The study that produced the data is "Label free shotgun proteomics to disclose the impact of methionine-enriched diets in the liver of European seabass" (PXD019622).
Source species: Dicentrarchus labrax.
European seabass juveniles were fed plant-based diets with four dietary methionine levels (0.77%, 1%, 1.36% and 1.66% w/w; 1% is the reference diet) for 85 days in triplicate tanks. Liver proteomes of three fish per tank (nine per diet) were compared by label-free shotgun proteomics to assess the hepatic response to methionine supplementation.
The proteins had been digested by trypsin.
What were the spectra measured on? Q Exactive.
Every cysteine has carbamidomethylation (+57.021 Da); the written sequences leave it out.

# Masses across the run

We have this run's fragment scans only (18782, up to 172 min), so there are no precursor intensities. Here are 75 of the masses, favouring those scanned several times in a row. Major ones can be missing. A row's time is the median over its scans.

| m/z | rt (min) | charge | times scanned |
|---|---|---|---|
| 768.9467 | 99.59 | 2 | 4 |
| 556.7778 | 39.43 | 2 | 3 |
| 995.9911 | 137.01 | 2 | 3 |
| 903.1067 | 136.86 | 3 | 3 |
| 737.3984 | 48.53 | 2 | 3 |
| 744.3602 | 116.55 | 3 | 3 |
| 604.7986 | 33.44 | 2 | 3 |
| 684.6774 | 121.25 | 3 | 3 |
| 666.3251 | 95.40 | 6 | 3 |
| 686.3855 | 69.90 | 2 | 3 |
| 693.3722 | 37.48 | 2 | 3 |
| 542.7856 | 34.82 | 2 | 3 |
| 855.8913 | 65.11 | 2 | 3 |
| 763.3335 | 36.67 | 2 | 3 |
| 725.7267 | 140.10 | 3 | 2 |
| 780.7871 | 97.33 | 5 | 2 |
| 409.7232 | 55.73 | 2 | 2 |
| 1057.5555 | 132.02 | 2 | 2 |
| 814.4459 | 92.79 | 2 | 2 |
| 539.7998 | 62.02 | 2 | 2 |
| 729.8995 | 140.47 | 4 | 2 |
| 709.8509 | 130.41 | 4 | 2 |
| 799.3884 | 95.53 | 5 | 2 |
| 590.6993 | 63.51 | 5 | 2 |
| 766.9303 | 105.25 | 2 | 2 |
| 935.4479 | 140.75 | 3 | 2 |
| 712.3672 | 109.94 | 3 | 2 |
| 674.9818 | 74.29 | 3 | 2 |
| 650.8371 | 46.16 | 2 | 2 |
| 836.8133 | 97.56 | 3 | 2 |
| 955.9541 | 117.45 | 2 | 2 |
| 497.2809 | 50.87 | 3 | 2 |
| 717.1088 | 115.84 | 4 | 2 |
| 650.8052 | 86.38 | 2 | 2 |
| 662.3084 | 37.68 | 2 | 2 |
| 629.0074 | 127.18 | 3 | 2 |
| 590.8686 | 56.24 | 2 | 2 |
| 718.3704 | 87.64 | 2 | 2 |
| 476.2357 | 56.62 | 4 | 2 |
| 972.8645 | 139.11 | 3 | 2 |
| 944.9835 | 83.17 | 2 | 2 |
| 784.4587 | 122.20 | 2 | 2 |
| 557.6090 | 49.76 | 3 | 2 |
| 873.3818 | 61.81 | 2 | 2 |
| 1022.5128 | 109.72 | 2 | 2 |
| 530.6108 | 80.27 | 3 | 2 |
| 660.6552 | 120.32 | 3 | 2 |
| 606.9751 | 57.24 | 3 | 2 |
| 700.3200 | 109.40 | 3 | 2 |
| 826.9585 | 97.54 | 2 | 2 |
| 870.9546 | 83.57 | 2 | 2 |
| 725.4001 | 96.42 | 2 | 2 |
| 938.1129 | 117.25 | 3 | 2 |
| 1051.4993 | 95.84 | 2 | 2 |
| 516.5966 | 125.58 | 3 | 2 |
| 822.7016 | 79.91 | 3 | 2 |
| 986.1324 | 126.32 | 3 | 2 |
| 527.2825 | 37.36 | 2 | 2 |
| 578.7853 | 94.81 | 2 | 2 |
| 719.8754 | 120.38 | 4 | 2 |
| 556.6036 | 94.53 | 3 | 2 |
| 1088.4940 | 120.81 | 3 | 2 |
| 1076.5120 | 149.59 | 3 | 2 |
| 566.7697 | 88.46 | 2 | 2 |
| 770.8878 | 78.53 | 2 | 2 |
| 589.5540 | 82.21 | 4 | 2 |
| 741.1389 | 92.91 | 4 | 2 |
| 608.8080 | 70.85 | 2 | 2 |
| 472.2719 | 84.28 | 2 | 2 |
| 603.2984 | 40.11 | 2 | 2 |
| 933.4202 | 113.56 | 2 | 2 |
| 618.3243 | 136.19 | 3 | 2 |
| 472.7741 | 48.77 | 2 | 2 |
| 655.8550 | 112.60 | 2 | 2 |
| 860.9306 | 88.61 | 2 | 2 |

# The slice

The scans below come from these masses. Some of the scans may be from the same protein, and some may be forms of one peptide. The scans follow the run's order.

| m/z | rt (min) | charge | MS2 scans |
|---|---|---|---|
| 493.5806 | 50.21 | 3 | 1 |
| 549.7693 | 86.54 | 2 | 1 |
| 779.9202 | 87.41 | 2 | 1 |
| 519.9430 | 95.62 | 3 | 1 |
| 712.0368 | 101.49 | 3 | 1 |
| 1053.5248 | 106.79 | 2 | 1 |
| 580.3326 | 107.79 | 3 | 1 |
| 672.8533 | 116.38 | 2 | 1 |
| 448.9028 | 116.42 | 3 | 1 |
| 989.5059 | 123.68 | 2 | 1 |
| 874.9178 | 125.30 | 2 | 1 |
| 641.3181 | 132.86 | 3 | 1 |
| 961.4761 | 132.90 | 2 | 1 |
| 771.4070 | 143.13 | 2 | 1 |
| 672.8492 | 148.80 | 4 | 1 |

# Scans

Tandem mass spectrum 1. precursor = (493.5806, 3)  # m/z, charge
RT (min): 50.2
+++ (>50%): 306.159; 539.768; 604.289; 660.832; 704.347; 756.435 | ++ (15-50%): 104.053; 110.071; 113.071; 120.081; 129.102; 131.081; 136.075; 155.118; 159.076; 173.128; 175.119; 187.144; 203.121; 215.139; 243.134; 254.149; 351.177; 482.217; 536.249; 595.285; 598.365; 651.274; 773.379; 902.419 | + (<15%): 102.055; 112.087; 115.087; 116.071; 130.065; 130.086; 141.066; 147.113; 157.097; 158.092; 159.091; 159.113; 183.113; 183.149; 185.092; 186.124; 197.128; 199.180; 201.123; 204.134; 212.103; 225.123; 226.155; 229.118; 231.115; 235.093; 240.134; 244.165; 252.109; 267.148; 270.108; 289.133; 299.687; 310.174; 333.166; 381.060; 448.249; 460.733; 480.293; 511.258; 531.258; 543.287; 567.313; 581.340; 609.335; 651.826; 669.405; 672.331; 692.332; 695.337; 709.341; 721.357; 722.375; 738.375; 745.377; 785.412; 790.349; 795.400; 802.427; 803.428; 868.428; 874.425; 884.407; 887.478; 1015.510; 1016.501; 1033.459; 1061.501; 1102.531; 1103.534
Marked peaks: 604.289: y10²⁺; 306.159: y2; 539.768: y9²⁺; 660.832: y11²⁺; 704.347: y12²⁺; 173.128: int. SL-CO; 175.119: y1; 131.081: a2; 159.076: b2; 215.139: int. TL; 536.249: y4; 595.285: y10-H2O²⁺; 104.053: Imm-M; 254.149: b3-H2O; 243.134: int. LE; 651.274: y5; 187.144: int. TL-CO; 201.123: int. SL; 102.055: Imm-E; 244.165: a3; 158.092: y1-NH3; 790.349: y6-NH3; 289.133: y2-NH3; 1061.501: y9-NH3; 695.337: y12-H2O²⁺; 531.258: y9-NH3²⁺; 511.258: y8²⁺; 183.113: int. SL-H2O; 141.066: b2-H2O; 112.087: Imm-R-NH3; 197.128: int. TL-H2O; 651.826: y11-H2O²⁺; 460.733: y7²⁺; 225.123: int. LE-H2O
Peptide: ASLEGTLRDTEMR - very high
Source protein: Keratin 18a, tandem duplicate 1 (LOC127377292, A0A8P4KAR8) (or a close relative)

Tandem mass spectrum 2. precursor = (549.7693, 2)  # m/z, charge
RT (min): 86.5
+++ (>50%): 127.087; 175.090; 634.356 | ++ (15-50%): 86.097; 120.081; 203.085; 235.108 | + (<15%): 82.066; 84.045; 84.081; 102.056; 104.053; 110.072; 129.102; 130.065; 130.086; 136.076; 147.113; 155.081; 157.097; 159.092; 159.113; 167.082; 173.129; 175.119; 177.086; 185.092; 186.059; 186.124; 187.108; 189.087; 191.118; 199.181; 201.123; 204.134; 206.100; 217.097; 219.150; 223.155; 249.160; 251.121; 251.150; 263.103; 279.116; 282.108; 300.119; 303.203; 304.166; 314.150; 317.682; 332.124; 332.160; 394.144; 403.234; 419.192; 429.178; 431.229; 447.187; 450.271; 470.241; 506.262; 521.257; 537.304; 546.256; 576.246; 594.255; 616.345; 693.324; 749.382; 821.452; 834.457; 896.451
Marked peaks: 175.090: a2; 120.081: Imm-F; 203.085: b2; 104.053: Imm-M; 749.382: y7; 896.451: y8; 129.102: y1-H2O; 84.081: Imm-K-NH3; 147.113: y1; 130.086: y1-NH3; 447.187: int. SVME; 506.262: y4; 102.056: Imm-E; 84.045: Imm-E-H2O
Peptide: MAFGSVMEVK - high
Source protein: Protein transport protein SEC23 (sec23b, A0A8C4IDX6)

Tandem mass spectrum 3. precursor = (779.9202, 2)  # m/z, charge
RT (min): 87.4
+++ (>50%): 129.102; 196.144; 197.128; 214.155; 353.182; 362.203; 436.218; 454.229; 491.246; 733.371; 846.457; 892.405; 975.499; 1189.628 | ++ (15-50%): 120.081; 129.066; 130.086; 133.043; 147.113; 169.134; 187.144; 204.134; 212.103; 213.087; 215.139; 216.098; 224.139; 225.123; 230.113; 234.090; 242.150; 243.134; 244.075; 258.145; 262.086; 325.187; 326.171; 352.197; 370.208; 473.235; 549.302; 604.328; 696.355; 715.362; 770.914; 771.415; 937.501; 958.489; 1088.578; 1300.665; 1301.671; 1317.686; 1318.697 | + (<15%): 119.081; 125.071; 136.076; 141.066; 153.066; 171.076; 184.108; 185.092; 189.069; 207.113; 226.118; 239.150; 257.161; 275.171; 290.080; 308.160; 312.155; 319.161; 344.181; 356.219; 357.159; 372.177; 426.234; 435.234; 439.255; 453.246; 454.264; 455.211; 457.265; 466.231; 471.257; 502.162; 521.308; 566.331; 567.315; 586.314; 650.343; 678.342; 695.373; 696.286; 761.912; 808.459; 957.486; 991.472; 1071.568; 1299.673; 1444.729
Marked peaks: 214.155: a2; 197.128: int. TL-H2O; 975.499: y8; 733.371: y6; 362.203: y3; 129.102: y1-H2O; 846.457: y7; 353.182: b3-NH3; 1189.628: y10; 454.229: b4-NH3; 491.246: y4; 242.150: b2; 604.328: y5; 224.139: b2-H2O; 243.134: int. LE; 225.123: b2-NH3; 1088.578: y9; 147.113: y1; 352.197: b3-H2O; 771.415: prec-H2O²⁺ iso1; 1318.697: y11 iso1; 215.139: int. TL; 770.914: prec-H2O²⁺; 130.086: y1-NH3; 937.501: b8-H2O; 1317.686: y11; 1301.671: y11-NH3 iso1; 473.235: y4-H2O; 187.144: int. TL-CO; 370.208: b3; 230.113: int. QT; 212.103: int. QT-H2O; 258.145: y2-NH3; 1300.665: y11-NH3; 715.362: y6-H2O; 696.355: b6-NH3; 216.098: int. SQ; 326.171: int. TLE-H2O; 808.459: b7-H2O; 957.486: y8-H2O; 453.246: b4-H2O; 695.373: b6-H2O; 650.343: y11-H2O²⁺; 567.315: b5-NH3; 1299.673: y11-H2O; 586.314: y5-H2O; 566.331: b5-H2O; 275.171: y2; 457.265: int. TLEI; 356.219: int. LEI; 372.177: int. EIE; 471.257: b4; 344.181: int. TLE; 257.161: y2-H2O
Peptide: QLQTLEIELESQK - very high
Source protein: Keratin 18a, tandem duplicate 1 (LOC127377292, A0A8P4KAR8) (or a close relative)

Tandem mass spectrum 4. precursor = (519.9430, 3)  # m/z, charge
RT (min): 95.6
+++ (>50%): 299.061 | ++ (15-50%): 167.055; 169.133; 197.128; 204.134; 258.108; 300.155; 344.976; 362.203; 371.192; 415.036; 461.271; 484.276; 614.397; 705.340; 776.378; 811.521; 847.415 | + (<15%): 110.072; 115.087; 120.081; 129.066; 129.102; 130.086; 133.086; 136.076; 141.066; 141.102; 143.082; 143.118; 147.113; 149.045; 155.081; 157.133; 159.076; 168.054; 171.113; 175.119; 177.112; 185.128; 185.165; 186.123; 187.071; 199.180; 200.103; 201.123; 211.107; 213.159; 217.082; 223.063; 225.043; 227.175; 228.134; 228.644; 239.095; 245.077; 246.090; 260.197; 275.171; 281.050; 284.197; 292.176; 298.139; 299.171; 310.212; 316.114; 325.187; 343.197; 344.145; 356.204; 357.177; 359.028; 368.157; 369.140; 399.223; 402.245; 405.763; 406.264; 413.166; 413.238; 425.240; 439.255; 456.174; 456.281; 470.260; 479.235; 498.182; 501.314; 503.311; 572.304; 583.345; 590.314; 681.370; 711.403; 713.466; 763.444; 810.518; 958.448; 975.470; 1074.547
Marked peaks: 371.192: b4; 362.203: y4; 705.340: y7; 300.155: b3; 484.276: b5; 847.415: y9; 776.378: y8; 258.108: int. ADA; 204.134: y2; 461.271: y5; 129.102: y1-H2O; 185.128: b2; 157.133: a2; 590.314: y6; 343.197: a4; 275.171: y3; 456.281: a5; 147.113: y1; 958.448: y10-NH3; 583.345: b6; 399.223: int. DAIV; 130.086: y1-NH3; 316.114: int. ADE; 572.304: y6-H2O; 186.123: y2-H2O; 711.403: b7; 479.235: y10-H2O²⁺; 975.470: y10; 1074.547: y11; 284.197: int. AIV; 299.171: int. VQA; 344.145: int. DEV
Peptide: IADAIVQAADEVSAGK - very high
Source protein: Fumarate hydratase, mitochondrial (fh, A0A8P4K5Y6)

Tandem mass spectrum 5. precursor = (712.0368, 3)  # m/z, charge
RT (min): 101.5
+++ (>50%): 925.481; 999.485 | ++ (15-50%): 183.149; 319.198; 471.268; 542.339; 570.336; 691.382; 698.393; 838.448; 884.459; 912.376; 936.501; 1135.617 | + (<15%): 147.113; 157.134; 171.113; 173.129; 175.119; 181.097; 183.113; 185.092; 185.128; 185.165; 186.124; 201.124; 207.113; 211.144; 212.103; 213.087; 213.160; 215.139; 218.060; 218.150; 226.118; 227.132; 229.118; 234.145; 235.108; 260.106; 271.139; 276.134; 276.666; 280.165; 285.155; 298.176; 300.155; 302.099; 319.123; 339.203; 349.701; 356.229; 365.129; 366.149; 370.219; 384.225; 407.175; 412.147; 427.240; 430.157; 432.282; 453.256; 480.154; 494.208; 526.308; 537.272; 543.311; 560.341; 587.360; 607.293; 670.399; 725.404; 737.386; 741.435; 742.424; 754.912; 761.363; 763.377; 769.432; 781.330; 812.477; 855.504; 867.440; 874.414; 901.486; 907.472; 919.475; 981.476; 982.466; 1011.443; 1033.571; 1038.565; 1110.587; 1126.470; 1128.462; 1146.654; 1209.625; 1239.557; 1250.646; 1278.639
Marked peaks: 999.485: b9; 925.481: y8; 570.336: b5; 183.149: int. PI-CO; 698.393: b6; 884.459: b8; 838.448: y7; 471.268: b4; 691.382: y6; 542.339: a5; 319.198: y3; 1135.617: y10; 432.282: y4; 560.341: y5; 201.124: y2-NH3; 453.256: b4-H2O; 147.113: y1; 302.099: int. ADD; 982.466: b9-NH3; 211.144: int. PI; 260.106: int. MQ; 769.432: b7; 213.087: int. DP; 981.476: b9-H2O; 1038.565: y9; 280.165: int. PIS-H2O; 670.399: a6; 227.132: b4-H2O²⁺; 276.666: b5-H2O²⁺; 207.113: int. SF-CO; 370.219: b3; 215.139: int. LT; 298.176: int. PIS; 430.157: int. QADD; 185.092: int. DP-CO; 741.435: a7; 218.150: y2; 494.208: int. SFMQ; 907.472: y8-H2O; 1278.639: b12-H2O; 407.175: int. FMQ; 1209.625: b11; 349.701: b6²⁺; 867.440: b8-NH3; 235.108: int. SF; 366.149: int. SFM; 1250.646: y11; 543.311: y5-NH3
Peptide: RNVTVQADDPISFMQLTAK - very high
Source protein: Coatomer subunit beta (copb1, A0A8C4H7M8)

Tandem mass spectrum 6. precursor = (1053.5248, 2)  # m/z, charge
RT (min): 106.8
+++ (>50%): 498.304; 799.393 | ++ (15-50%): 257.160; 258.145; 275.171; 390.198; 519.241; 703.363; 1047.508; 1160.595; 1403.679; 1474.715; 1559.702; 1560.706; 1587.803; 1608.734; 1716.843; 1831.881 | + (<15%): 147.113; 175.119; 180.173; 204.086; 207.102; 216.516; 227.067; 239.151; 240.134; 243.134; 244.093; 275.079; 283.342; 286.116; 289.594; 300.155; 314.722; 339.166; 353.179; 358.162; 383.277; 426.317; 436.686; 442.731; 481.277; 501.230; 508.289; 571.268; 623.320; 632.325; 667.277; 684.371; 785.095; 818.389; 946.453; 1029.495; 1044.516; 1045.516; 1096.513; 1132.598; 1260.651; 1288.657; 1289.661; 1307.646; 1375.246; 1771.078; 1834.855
Marked peaks: 498.304: b4; 799.393: b7; 1403.679: b12; 258.145: y2-NH3; 275.171: y2; 1831.881: b16; 257.160: y2-H2O; 390.198: y3; 703.363: y6; 1160.595: b10; 519.241: y4; 1716.843: b15; 1608.734: y14; 1047.508: b9; 1474.715: b13; 1587.803: b14; 147.113: y1; 1289.661: b11 iso1; 1288.657: b11; 632.325: y5; 383.277: b3; 244.093: int. QD; 300.155: int. DAL; 481.277: b4-NH3; 1044.516: prec-H2O²⁺; 1132.598: a10; 818.389: y7; 1307.646: y11; 243.134: int. LE; 501.230: y4-H2O; 684.371: b6; 1260.651: a11; 1029.495: b9-H2O; 358.162: int. LED
Peptide: RLLDGEDFTLQDALEDQK - very high
Source protein: Keratin 18a, tandem duplicate 1 (LOC127377292, A0A8P4KAR8) (or a close relative)

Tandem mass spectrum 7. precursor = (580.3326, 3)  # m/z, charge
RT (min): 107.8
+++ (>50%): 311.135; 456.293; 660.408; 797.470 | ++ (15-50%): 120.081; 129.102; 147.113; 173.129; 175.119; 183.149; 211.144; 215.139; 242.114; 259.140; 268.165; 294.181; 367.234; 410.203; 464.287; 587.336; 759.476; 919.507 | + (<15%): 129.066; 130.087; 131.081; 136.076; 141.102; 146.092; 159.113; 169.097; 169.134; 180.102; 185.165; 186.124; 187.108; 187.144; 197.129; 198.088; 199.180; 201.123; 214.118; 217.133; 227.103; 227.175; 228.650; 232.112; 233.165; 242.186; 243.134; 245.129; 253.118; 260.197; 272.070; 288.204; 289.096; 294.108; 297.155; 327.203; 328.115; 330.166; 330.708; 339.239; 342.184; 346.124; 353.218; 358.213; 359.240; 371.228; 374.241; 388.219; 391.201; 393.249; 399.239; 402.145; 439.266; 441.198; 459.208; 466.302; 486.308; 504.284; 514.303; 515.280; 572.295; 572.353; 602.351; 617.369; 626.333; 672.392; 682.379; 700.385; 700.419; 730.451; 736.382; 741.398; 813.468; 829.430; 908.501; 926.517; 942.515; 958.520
Marked peaks: 456.293: y4; 797.470: y7; 587.336: y5; 175.119: y1; 399.239: y7²⁺; 942.515: b8; 700.419: y6; 813.468: b7; 700.385: b6; 439.266: y4-NH3; 228.650: y4²⁺; 926.517: y8; 288.204: y2; 682.379: b6-H2O; 359.240: y3; 371.228: b3; 242.186: b2; 459.208: int. ESEL; 908.501: y8-H2O; 342.184: b6-NH3²⁺; 346.124: int. ESE; 353.218: b3-H2O; 672.392: a6; 330.166: int. SEL; 328.115: int. ESE-H2O
Peptide: LKESELLEPLMPAIR - very high
Source protein: Coatomer subunit beta (copb1, A0A8C4H7M8)

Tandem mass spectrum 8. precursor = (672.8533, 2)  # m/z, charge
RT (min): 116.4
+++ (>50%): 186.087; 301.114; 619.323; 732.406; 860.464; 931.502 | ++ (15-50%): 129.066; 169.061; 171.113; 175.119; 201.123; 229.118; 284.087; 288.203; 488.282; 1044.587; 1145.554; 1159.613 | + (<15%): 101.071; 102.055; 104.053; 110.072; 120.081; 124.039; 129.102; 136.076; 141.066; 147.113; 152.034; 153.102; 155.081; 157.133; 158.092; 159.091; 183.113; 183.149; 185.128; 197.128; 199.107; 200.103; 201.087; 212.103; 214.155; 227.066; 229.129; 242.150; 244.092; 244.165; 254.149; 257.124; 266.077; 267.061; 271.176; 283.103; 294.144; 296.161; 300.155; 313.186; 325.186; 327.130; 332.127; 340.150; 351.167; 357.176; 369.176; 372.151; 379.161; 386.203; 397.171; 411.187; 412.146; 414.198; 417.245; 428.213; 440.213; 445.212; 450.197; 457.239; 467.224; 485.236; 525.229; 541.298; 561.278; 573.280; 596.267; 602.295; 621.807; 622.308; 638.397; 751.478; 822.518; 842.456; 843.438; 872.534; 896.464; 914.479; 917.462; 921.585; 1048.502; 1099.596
Marked peaks: 301.114: b3; 931.502: y8; 860.464: y7; 619.323: y5; 732.406: y6; 186.087: b2; 288.203: y2; 284.087: b3-NH3; 175.119: y1; 169.061: b2-NH3; 1159.613: y10; 488.282: y4; 1044.587: y9; 229.118: int. DL; 201.123: int. DL-CO; 101.071: Imm-Q; 843.438: y7-NH3; 386.203: a4; 200.103: int. AQ; 417.245: y3; 300.155: int. DLA; 158.092: a2; 397.171: b4-NH3; 313.186: int. LAQ; 485.236: b5; 244.092: int. QD; 414.198: b4; 457.239: a5; 283.103: b3-H2O; 357.176: int. QDL; 271.176: y2-NH3; 332.127: int. MAE; 842.456: y7-H2O; 104.053: Imm-M; 914.479: y8-NH3; 428.213: int. QDLA; 242.150: int. QI; 467.224: b5-H2O; 602.295: y5-NH3; 185.128: int. LA; 445.212: int. IMAE; 214.155: int. QI-CO; 596.267: b6-NH3; 102.055: Imm-E; 157.133: int. LA-CO; 201.087: int. AE
Peptide: GQDLAQIMAEIR - very high
Source protein: Keratin 18a, tandem duplicate 1 (LOC127377292, A0A8P4KAR8) (or a close relative)

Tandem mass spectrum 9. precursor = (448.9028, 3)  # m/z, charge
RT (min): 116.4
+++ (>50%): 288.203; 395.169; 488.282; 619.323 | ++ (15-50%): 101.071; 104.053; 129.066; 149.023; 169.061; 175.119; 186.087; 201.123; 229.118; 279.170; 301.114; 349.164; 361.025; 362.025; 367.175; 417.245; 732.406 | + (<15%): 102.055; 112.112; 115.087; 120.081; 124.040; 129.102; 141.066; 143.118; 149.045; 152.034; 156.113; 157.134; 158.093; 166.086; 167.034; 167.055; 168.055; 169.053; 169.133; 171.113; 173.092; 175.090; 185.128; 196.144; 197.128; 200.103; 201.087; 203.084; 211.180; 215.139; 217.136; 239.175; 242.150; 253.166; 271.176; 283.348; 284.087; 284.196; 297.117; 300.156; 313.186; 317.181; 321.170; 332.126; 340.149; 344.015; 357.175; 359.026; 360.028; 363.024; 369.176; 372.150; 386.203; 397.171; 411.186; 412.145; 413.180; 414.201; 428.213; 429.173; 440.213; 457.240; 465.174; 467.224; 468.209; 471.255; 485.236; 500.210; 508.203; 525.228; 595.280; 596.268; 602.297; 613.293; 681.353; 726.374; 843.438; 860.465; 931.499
The same neutral mass as scan 8, at another charge and at about the same time. Shared peaks include that scan's y1, y2, y3, y4, y5, y6, y7 and y8.
Marked peaks: 619.323: y5; 488.282: y4; 288.203: y2; 104.053: Imm-M; 732.406: y6; 175.119: y1; 201.123: int. DL-CO; 186.087: b2; 101.071: Imm-Q; 301.114: b3; 417.245: y3; 169.061: b2-NH3; 229.118: int. DL; 485.236: b5; 271.176: y2-NH3; 200.103: int. AQ; 300.156: int. DLA; 613.293: b6; 414.201: b4; 284.087: b3-NH3; 158.093: a2; 332.126: int. MAE; 201.087: int. AE; 428.213: int. QDLA; 596.268: b6-NH3; 843.438: y7-NH3; 457.240: a5; 468.209: b5-NH3; 185.128: int. LA; 860.465: y7; 386.203: a4; 175.090: int. MA-CO; 203.084: int. MA; 397.171: b4-NH3; 313.186: int. LAQ; 595.280: b6-H2O; 102.055: Imm-E; 471.255: y4-NH3; 931.499: y8; 726.374: b7; 357.175: int. QDL; 173.092: int. AE-CO; 157.134: int. LA-CO; 467.224: b5-H2O; 602.297: y5-NH3; 242.150: int. QI
Peptide: GQDLAQIMAEIR - very high
Source protein: Keratin 18a, tandem duplicate 1 (LOC127377292, A0A8P4KAR8) (or a close relative)

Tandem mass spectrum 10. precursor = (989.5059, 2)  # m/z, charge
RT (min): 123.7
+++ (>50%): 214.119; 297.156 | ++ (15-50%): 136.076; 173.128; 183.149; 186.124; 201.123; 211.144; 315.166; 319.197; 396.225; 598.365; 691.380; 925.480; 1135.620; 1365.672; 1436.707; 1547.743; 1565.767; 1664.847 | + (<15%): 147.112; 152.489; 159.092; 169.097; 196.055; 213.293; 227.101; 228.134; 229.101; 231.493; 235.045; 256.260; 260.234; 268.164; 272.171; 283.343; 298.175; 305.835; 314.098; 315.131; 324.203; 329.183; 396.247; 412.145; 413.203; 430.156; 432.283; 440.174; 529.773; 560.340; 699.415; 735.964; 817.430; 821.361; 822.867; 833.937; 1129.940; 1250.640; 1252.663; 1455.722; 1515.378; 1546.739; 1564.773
Compared with scan 5, the neutral mass is about 156.09 Da lighter. The peaks in common include scan 5's y1, y3, y4, y5, y6, y8, y10 and y11.
Marked peaks: 297.156: b3-H2O; 214.119: b2; 1135.620: y10; 186.124: a2; 1436.707: y13; 396.225: b4-H2O; 315.166: b3; 183.149: int. PI-CO; 1547.743: y14-NH3; 925.480: y8; 211.144: int. PI; 1365.672: y12; 691.380: y6; 1565.767: y14 iso1; 201.123: y2-NH3; 319.197: y3; 1250.640: y11; 1564.773: y14; 147.112: y1; 329.183: int. TVQ; 430.156: int. QADD; 432.283: y4; 413.203: int. DPIS; 560.340: y5; 298.175: int. PIS; 228.134: int. VQ; 315.131: int. QAD
Peptide: NVTVQADDPISFMQLTAK - very high
Source protein: Coatomer subunit beta (copb1, A0A8C4H7M8)

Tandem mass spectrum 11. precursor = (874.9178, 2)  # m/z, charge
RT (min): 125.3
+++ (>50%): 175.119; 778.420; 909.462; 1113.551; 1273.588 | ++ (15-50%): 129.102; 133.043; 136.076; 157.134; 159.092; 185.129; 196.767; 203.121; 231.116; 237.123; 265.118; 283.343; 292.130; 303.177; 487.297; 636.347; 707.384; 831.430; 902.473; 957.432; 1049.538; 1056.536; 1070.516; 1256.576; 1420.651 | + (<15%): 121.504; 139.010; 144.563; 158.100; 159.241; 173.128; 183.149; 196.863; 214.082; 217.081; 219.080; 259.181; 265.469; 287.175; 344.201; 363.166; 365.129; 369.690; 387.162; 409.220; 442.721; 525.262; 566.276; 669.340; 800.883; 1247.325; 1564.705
Marked peaks: 909.462: y8; 1273.588: y11; 1113.551: y10; 175.119: y1; 778.420: y7; 136.076: Imm-Y; 707.384: y6; 1056.536: y9; 185.129: b2; 157.134: a2; 133.043: Imm-C(cam); 1420.651: y12; 292.130: int. SGF; 636.347: y5; 365.129: int. GFC; 409.220: y3; 1564.705: y14
Peptide: ALSGFCGFMAANLYAR - very high
Source protein: Coatomer subunit beta (copb1, A0A8C4H7M8)

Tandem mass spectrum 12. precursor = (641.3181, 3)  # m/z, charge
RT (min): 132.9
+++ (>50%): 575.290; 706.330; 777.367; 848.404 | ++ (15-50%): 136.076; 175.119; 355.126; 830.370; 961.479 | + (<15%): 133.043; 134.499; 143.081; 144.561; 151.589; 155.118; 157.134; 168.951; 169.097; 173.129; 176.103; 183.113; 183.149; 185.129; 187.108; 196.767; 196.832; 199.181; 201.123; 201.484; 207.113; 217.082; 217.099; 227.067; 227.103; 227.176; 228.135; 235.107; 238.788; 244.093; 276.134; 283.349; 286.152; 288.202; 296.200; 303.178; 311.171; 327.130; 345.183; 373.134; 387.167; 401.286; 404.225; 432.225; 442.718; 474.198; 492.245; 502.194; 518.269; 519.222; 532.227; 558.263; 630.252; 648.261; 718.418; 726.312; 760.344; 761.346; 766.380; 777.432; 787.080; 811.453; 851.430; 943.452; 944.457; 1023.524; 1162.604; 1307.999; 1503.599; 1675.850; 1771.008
Marked peaks: 575.290: y5; 777.367: y7; 706.330: y6; 848.404: y8; 830.370: b7-H2O; 355.126: b3-H2O; 175.119: y1; 961.479: prec²⁺; 761.346: b6; 630.252: b5-H2O; 518.269: y4; 944.457: y9-NH3; 943.452: b8-H2O; 244.093: int. DQ; 276.134: int. QF; 648.261: b5; 217.082: a2; 185.129: int. LA; 173.129: int. LS-CO; 199.181: int. LL-CO; 373.134: b3; 201.123: int. LS; 519.222: int. DQFQ; 502.194: b4-H2O; 227.176: int. LL; 227.067: b2-H2O; 183.113: int. LS-H2O; 760.344: y7-NH3; 558.263: y5-NH3; 286.152: y2-NH3; 157.134: int. LA-CO; 303.178: y2; 404.225: y3; 143.081: int. AA
Peptide: EDQFQLSLLAAMGNTQR - very high
Source protein: Coatomer subunit beta (copb1, A0A8C4H7M8)

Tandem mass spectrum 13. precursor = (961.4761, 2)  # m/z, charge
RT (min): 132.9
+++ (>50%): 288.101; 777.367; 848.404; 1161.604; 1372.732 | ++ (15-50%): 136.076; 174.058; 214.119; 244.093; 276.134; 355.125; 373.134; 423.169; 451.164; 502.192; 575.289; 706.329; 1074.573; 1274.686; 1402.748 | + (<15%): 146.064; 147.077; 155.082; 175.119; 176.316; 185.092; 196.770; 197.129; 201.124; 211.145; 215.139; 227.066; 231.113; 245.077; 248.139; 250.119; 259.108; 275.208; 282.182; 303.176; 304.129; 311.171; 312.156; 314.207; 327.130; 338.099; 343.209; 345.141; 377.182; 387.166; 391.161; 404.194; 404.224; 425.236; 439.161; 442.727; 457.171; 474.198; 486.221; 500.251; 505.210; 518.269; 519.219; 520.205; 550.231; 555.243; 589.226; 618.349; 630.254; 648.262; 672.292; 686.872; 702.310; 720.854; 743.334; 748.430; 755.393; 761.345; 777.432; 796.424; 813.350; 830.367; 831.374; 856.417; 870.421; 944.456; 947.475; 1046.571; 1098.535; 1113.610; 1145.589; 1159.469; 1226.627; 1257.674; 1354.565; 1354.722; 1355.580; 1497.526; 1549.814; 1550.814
The same neutral mass as scan 12, in a different charge state and at about the same time. Recurring here: scan 12's y1, y2, y3, y4, y5, y6, y7 and y8.
Marked peaks: 848.404: y8; 1161.604: y11; 777.367: y7; 1274.686: y12; 355.125: b3-H2O; 1074.573: y10; 706.329: y6; 575.289: y5; 1402.748: y13; 373.134: b3; 244.093: int. DQ; 502.192: b4-H2O; 276.134: int. QF; 520.205: b4; 175.119: y1; 227.066: b2-H2O; 630.254: b5-H2O; 743.334: b6-H2O; 648.262: b5; 761.345: b6; 1550.814: y14 iso1; 404.194: int. QFQ; 1549.814: y14; 831.374: y8-NH3; 519.219: int. DQFQ; 830.367: b7-H2O; 944.456: y9-NH3; 391.161: int. DQF; 518.269: y4; 1145.589: b10; 245.077: b2; 404.224: y3; 201.124: int. LS; 345.141: a3; 303.176: y2; 248.139: int. QF-CO; 314.207: int. LSL
Peptide: EDQFQLSLLAAMGNTQR - very high
Source protein: Coatomer subunit beta (copb1, A0A8C4H7M8)

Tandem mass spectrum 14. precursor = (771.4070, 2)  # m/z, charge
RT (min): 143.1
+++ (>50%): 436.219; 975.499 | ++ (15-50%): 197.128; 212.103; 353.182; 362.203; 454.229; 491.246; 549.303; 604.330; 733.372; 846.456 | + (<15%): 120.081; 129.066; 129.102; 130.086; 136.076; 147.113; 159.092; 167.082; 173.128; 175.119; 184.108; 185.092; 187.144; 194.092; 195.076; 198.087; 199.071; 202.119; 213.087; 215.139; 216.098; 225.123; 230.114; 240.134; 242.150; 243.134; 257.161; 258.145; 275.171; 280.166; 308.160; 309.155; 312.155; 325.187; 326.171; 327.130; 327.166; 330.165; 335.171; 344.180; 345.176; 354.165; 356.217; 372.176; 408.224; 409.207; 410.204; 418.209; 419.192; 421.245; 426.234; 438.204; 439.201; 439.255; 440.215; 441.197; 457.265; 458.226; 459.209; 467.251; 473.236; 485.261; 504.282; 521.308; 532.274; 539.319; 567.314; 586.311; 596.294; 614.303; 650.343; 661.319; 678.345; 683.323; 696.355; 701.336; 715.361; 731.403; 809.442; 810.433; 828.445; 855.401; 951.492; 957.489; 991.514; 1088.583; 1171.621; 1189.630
Against scan 3, this peptide measures about 17.03 Da lighter. The peaks in common include that scan's y3, y4, y5, y6, y7, y8, y9 and y10. Shifted by that mass: scan 3's b2 to 225.123, b3 to 353.182, b4 to 454.229.
Marked peaks: 436.219: b4-H2O; 975.499: y8; 454.229: b4; 353.182: b3; 846.456: y7; 362.203: y3; 733.372: y6; 549.303: b5-H2O; 604.330: y5; 212.103: int. QT-H2O; 491.246: y4; 197.128: a2; 243.134: int. LE; 225.123: b2; 957.489: y8-H2O; 1088.583: y9; 1189.630: y10; 696.355: b6; 567.314: b5; 215.139: int. TL; 147.113: y1; 372.176: int. EIE; 715.361: y6-H2O; 129.102: y1-H2O; 258.145: y2-NH3; 187.144: int. TL-CO; 473.236: y4-H2O; 275.171: y2; 216.098: int. SQ; 426.234: a4; 344.180: int. TLE; 678.345: b6-H2O; 485.261: int. LEIE; 242.150: int. LQ; 325.187: a3; 354.165: int. EIE-H2O; 230.114: int. QT; 257.161: y2-H2O; 130.086: y1-NH3; 356.217: int. LEI; 828.445: y7-H2O; 326.171: int. TLE-H2O; 202.119: int. QT-CO; 457.265: int. TLEI; 345.176: y3-NH3; 809.442: b7; 539.319: a5; 650.343: y11-H2O²⁺; 1171.621: y10-H2O; 458.226: int. LESQ; 312.155: int. LES-H2O; 330.165: int. LES; 335.171: b3-H2O; 459.209: int. ELES; 198.087: int. SQ-H2O
Peptide: [Gln->pyro-Glu]-QLQTLEIELESQK - very high
Source protein: Keratin 18a, tandem duplicate 1 (LOC127377292, A0A8P4KAR8) (or a close relative)

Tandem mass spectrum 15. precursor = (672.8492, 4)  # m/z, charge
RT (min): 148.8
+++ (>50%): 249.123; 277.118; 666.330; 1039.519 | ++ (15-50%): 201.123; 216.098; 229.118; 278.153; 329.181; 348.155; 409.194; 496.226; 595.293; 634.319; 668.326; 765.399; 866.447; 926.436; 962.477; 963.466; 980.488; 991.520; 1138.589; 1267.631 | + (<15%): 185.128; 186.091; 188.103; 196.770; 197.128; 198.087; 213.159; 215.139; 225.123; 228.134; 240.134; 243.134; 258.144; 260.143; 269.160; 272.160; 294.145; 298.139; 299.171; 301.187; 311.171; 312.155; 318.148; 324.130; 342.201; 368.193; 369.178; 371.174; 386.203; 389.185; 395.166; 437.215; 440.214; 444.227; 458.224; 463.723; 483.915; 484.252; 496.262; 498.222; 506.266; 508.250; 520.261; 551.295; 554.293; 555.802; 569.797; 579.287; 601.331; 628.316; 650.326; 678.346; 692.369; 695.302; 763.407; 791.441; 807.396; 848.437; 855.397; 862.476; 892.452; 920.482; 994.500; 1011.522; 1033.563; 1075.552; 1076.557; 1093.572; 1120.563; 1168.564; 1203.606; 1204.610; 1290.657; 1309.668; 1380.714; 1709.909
Marked peaks: 666.330: y6; 1039.519: b10; 249.123: a2; 277.118: b2; 496.226: y4; 926.436: b9; 765.399: y7; 980.488: y9; 1267.631: b12; 595.293: y5; 1138.589: b11; 216.098: int. NT; 278.153: y2; 866.447: y8; 348.155: b3; 963.466: y9-NH3; 634.319: b12²⁺; 409.194: y3; 229.118: int. VE; 201.123: int. LS; 329.181: int. LNT; 1093.572: y10; 228.134: int. LN; 258.144: int. LSG; 240.134: int. LSG-H2O; 198.087: int. NT-H2O; 855.397: b8; 243.134: int. EL; 225.123: int. EL-H2O; 569.797: b11²⁺; 389.185: int. AVSM; 185.128: int. AL; 1290.657: y13-H2O; 324.130: int. AHD; 386.203: int. NTVA; 260.143: y2-H2O; 520.261: b10²⁺; 1204.610: y12-NH3; 215.139: int. EL-CO; 437.215: int. HDAL; 188.103: int. NT-CO; 311.171: int. LNT-H2O; 272.160: int. TVA; 848.437: y8-H2O; 1011.522: a10; 395.166: int. AAHD; 1380.714: b13; 342.201: int. LVE; 299.171: int. ALN; 318.148: int. VSM; 463.723: b9²⁺; 213.159: int. LV
Peptide: FEALAAHDALVELSGALNTVAVSMMK - very high
Source protein: Fumarate hydratase, mitochondrial (fh, A0A8P4K5Y6)

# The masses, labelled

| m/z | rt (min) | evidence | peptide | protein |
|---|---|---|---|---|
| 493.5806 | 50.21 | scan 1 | ASLEGTLRDTEMR | Keratin 18a, tandem duplicate 1 (A0A8P4KAR8) (or a close relative) |
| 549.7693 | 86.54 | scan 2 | MAFGSVMEVK | sec23b |
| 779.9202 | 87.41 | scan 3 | QLQTLEIELESQK | Keratin 18a, tandem duplicate 1 (A0A8P4KAR8) (or a close relative) |
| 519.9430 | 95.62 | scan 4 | IADAIVQAADEVSAGK | Fumarate hydratase, mitochondrial (A0A8P4K5Y6) |
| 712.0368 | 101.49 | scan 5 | RNVTVQADDPISFMQLTAK | copb1 |
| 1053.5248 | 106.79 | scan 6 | RLLDGEDFTLQDALEDQK | Keratin 18a, tandem duplicate 1 (A0A8P4KAR8) (or a close relative) |
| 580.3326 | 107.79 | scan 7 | LKESELLEPLMPAIR | copb1 |
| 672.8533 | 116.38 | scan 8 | GQDLAQIMAEIR | Keratin 18a, tandem duplicate 1 (A0A8P4KAR8) (or a close relative) |
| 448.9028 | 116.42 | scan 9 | GQDLAQIMAEIR | Keratin 18a, tandem duplicate 1 (A0A8P4KAR8) (or a close relative) |
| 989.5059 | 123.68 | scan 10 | NVTVQADDPISFMQLTAK | copb1 |
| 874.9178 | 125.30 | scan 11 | ALSGFCGFMAANLYAR | copb1 |
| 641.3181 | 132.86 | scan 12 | EDQFQLSLLAAMGNTQR | copb1 |
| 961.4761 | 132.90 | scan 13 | EDQFQLSLLAAMGNTQR | copb1 |
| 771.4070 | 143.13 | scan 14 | [Gln->pyro-Glu]-QLQTLEIELESQK | Keratin 18a, tandem duplicate 1 (A0A8P4KAR8) (or a close relative) |
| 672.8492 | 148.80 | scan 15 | FEALAAHDALVELSGALNTVAVSMMK | Fumarate hydratase, mitochondrial (A0A8P4K5Y6) |

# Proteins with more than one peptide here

- Scans 1, 3, 6, 8, 9 and 14: 4 peptides of Keratin 18a, tandem duplicate 1 (LOC127377292, A0A8P4KAR8). These scans cover residues 248-259, 308-320, 324-336 and 388-405 of its 433 residues.
- Scans 4 and 15: 2 peptides of Fumarate hydratase, mitochondrial (fh, A0A8P4K5Y6). These scans cover residues 105-120 and 301-326 of its 499 residues.
- Scans 5, 7, 10, 11, 12 and 13: 5 peptides of Coatomer subunit beta (copb1, A0A8C4H7M8). These scans cover residues 127-141, 661-679, 686-702 and 883-898 of its 953 residues.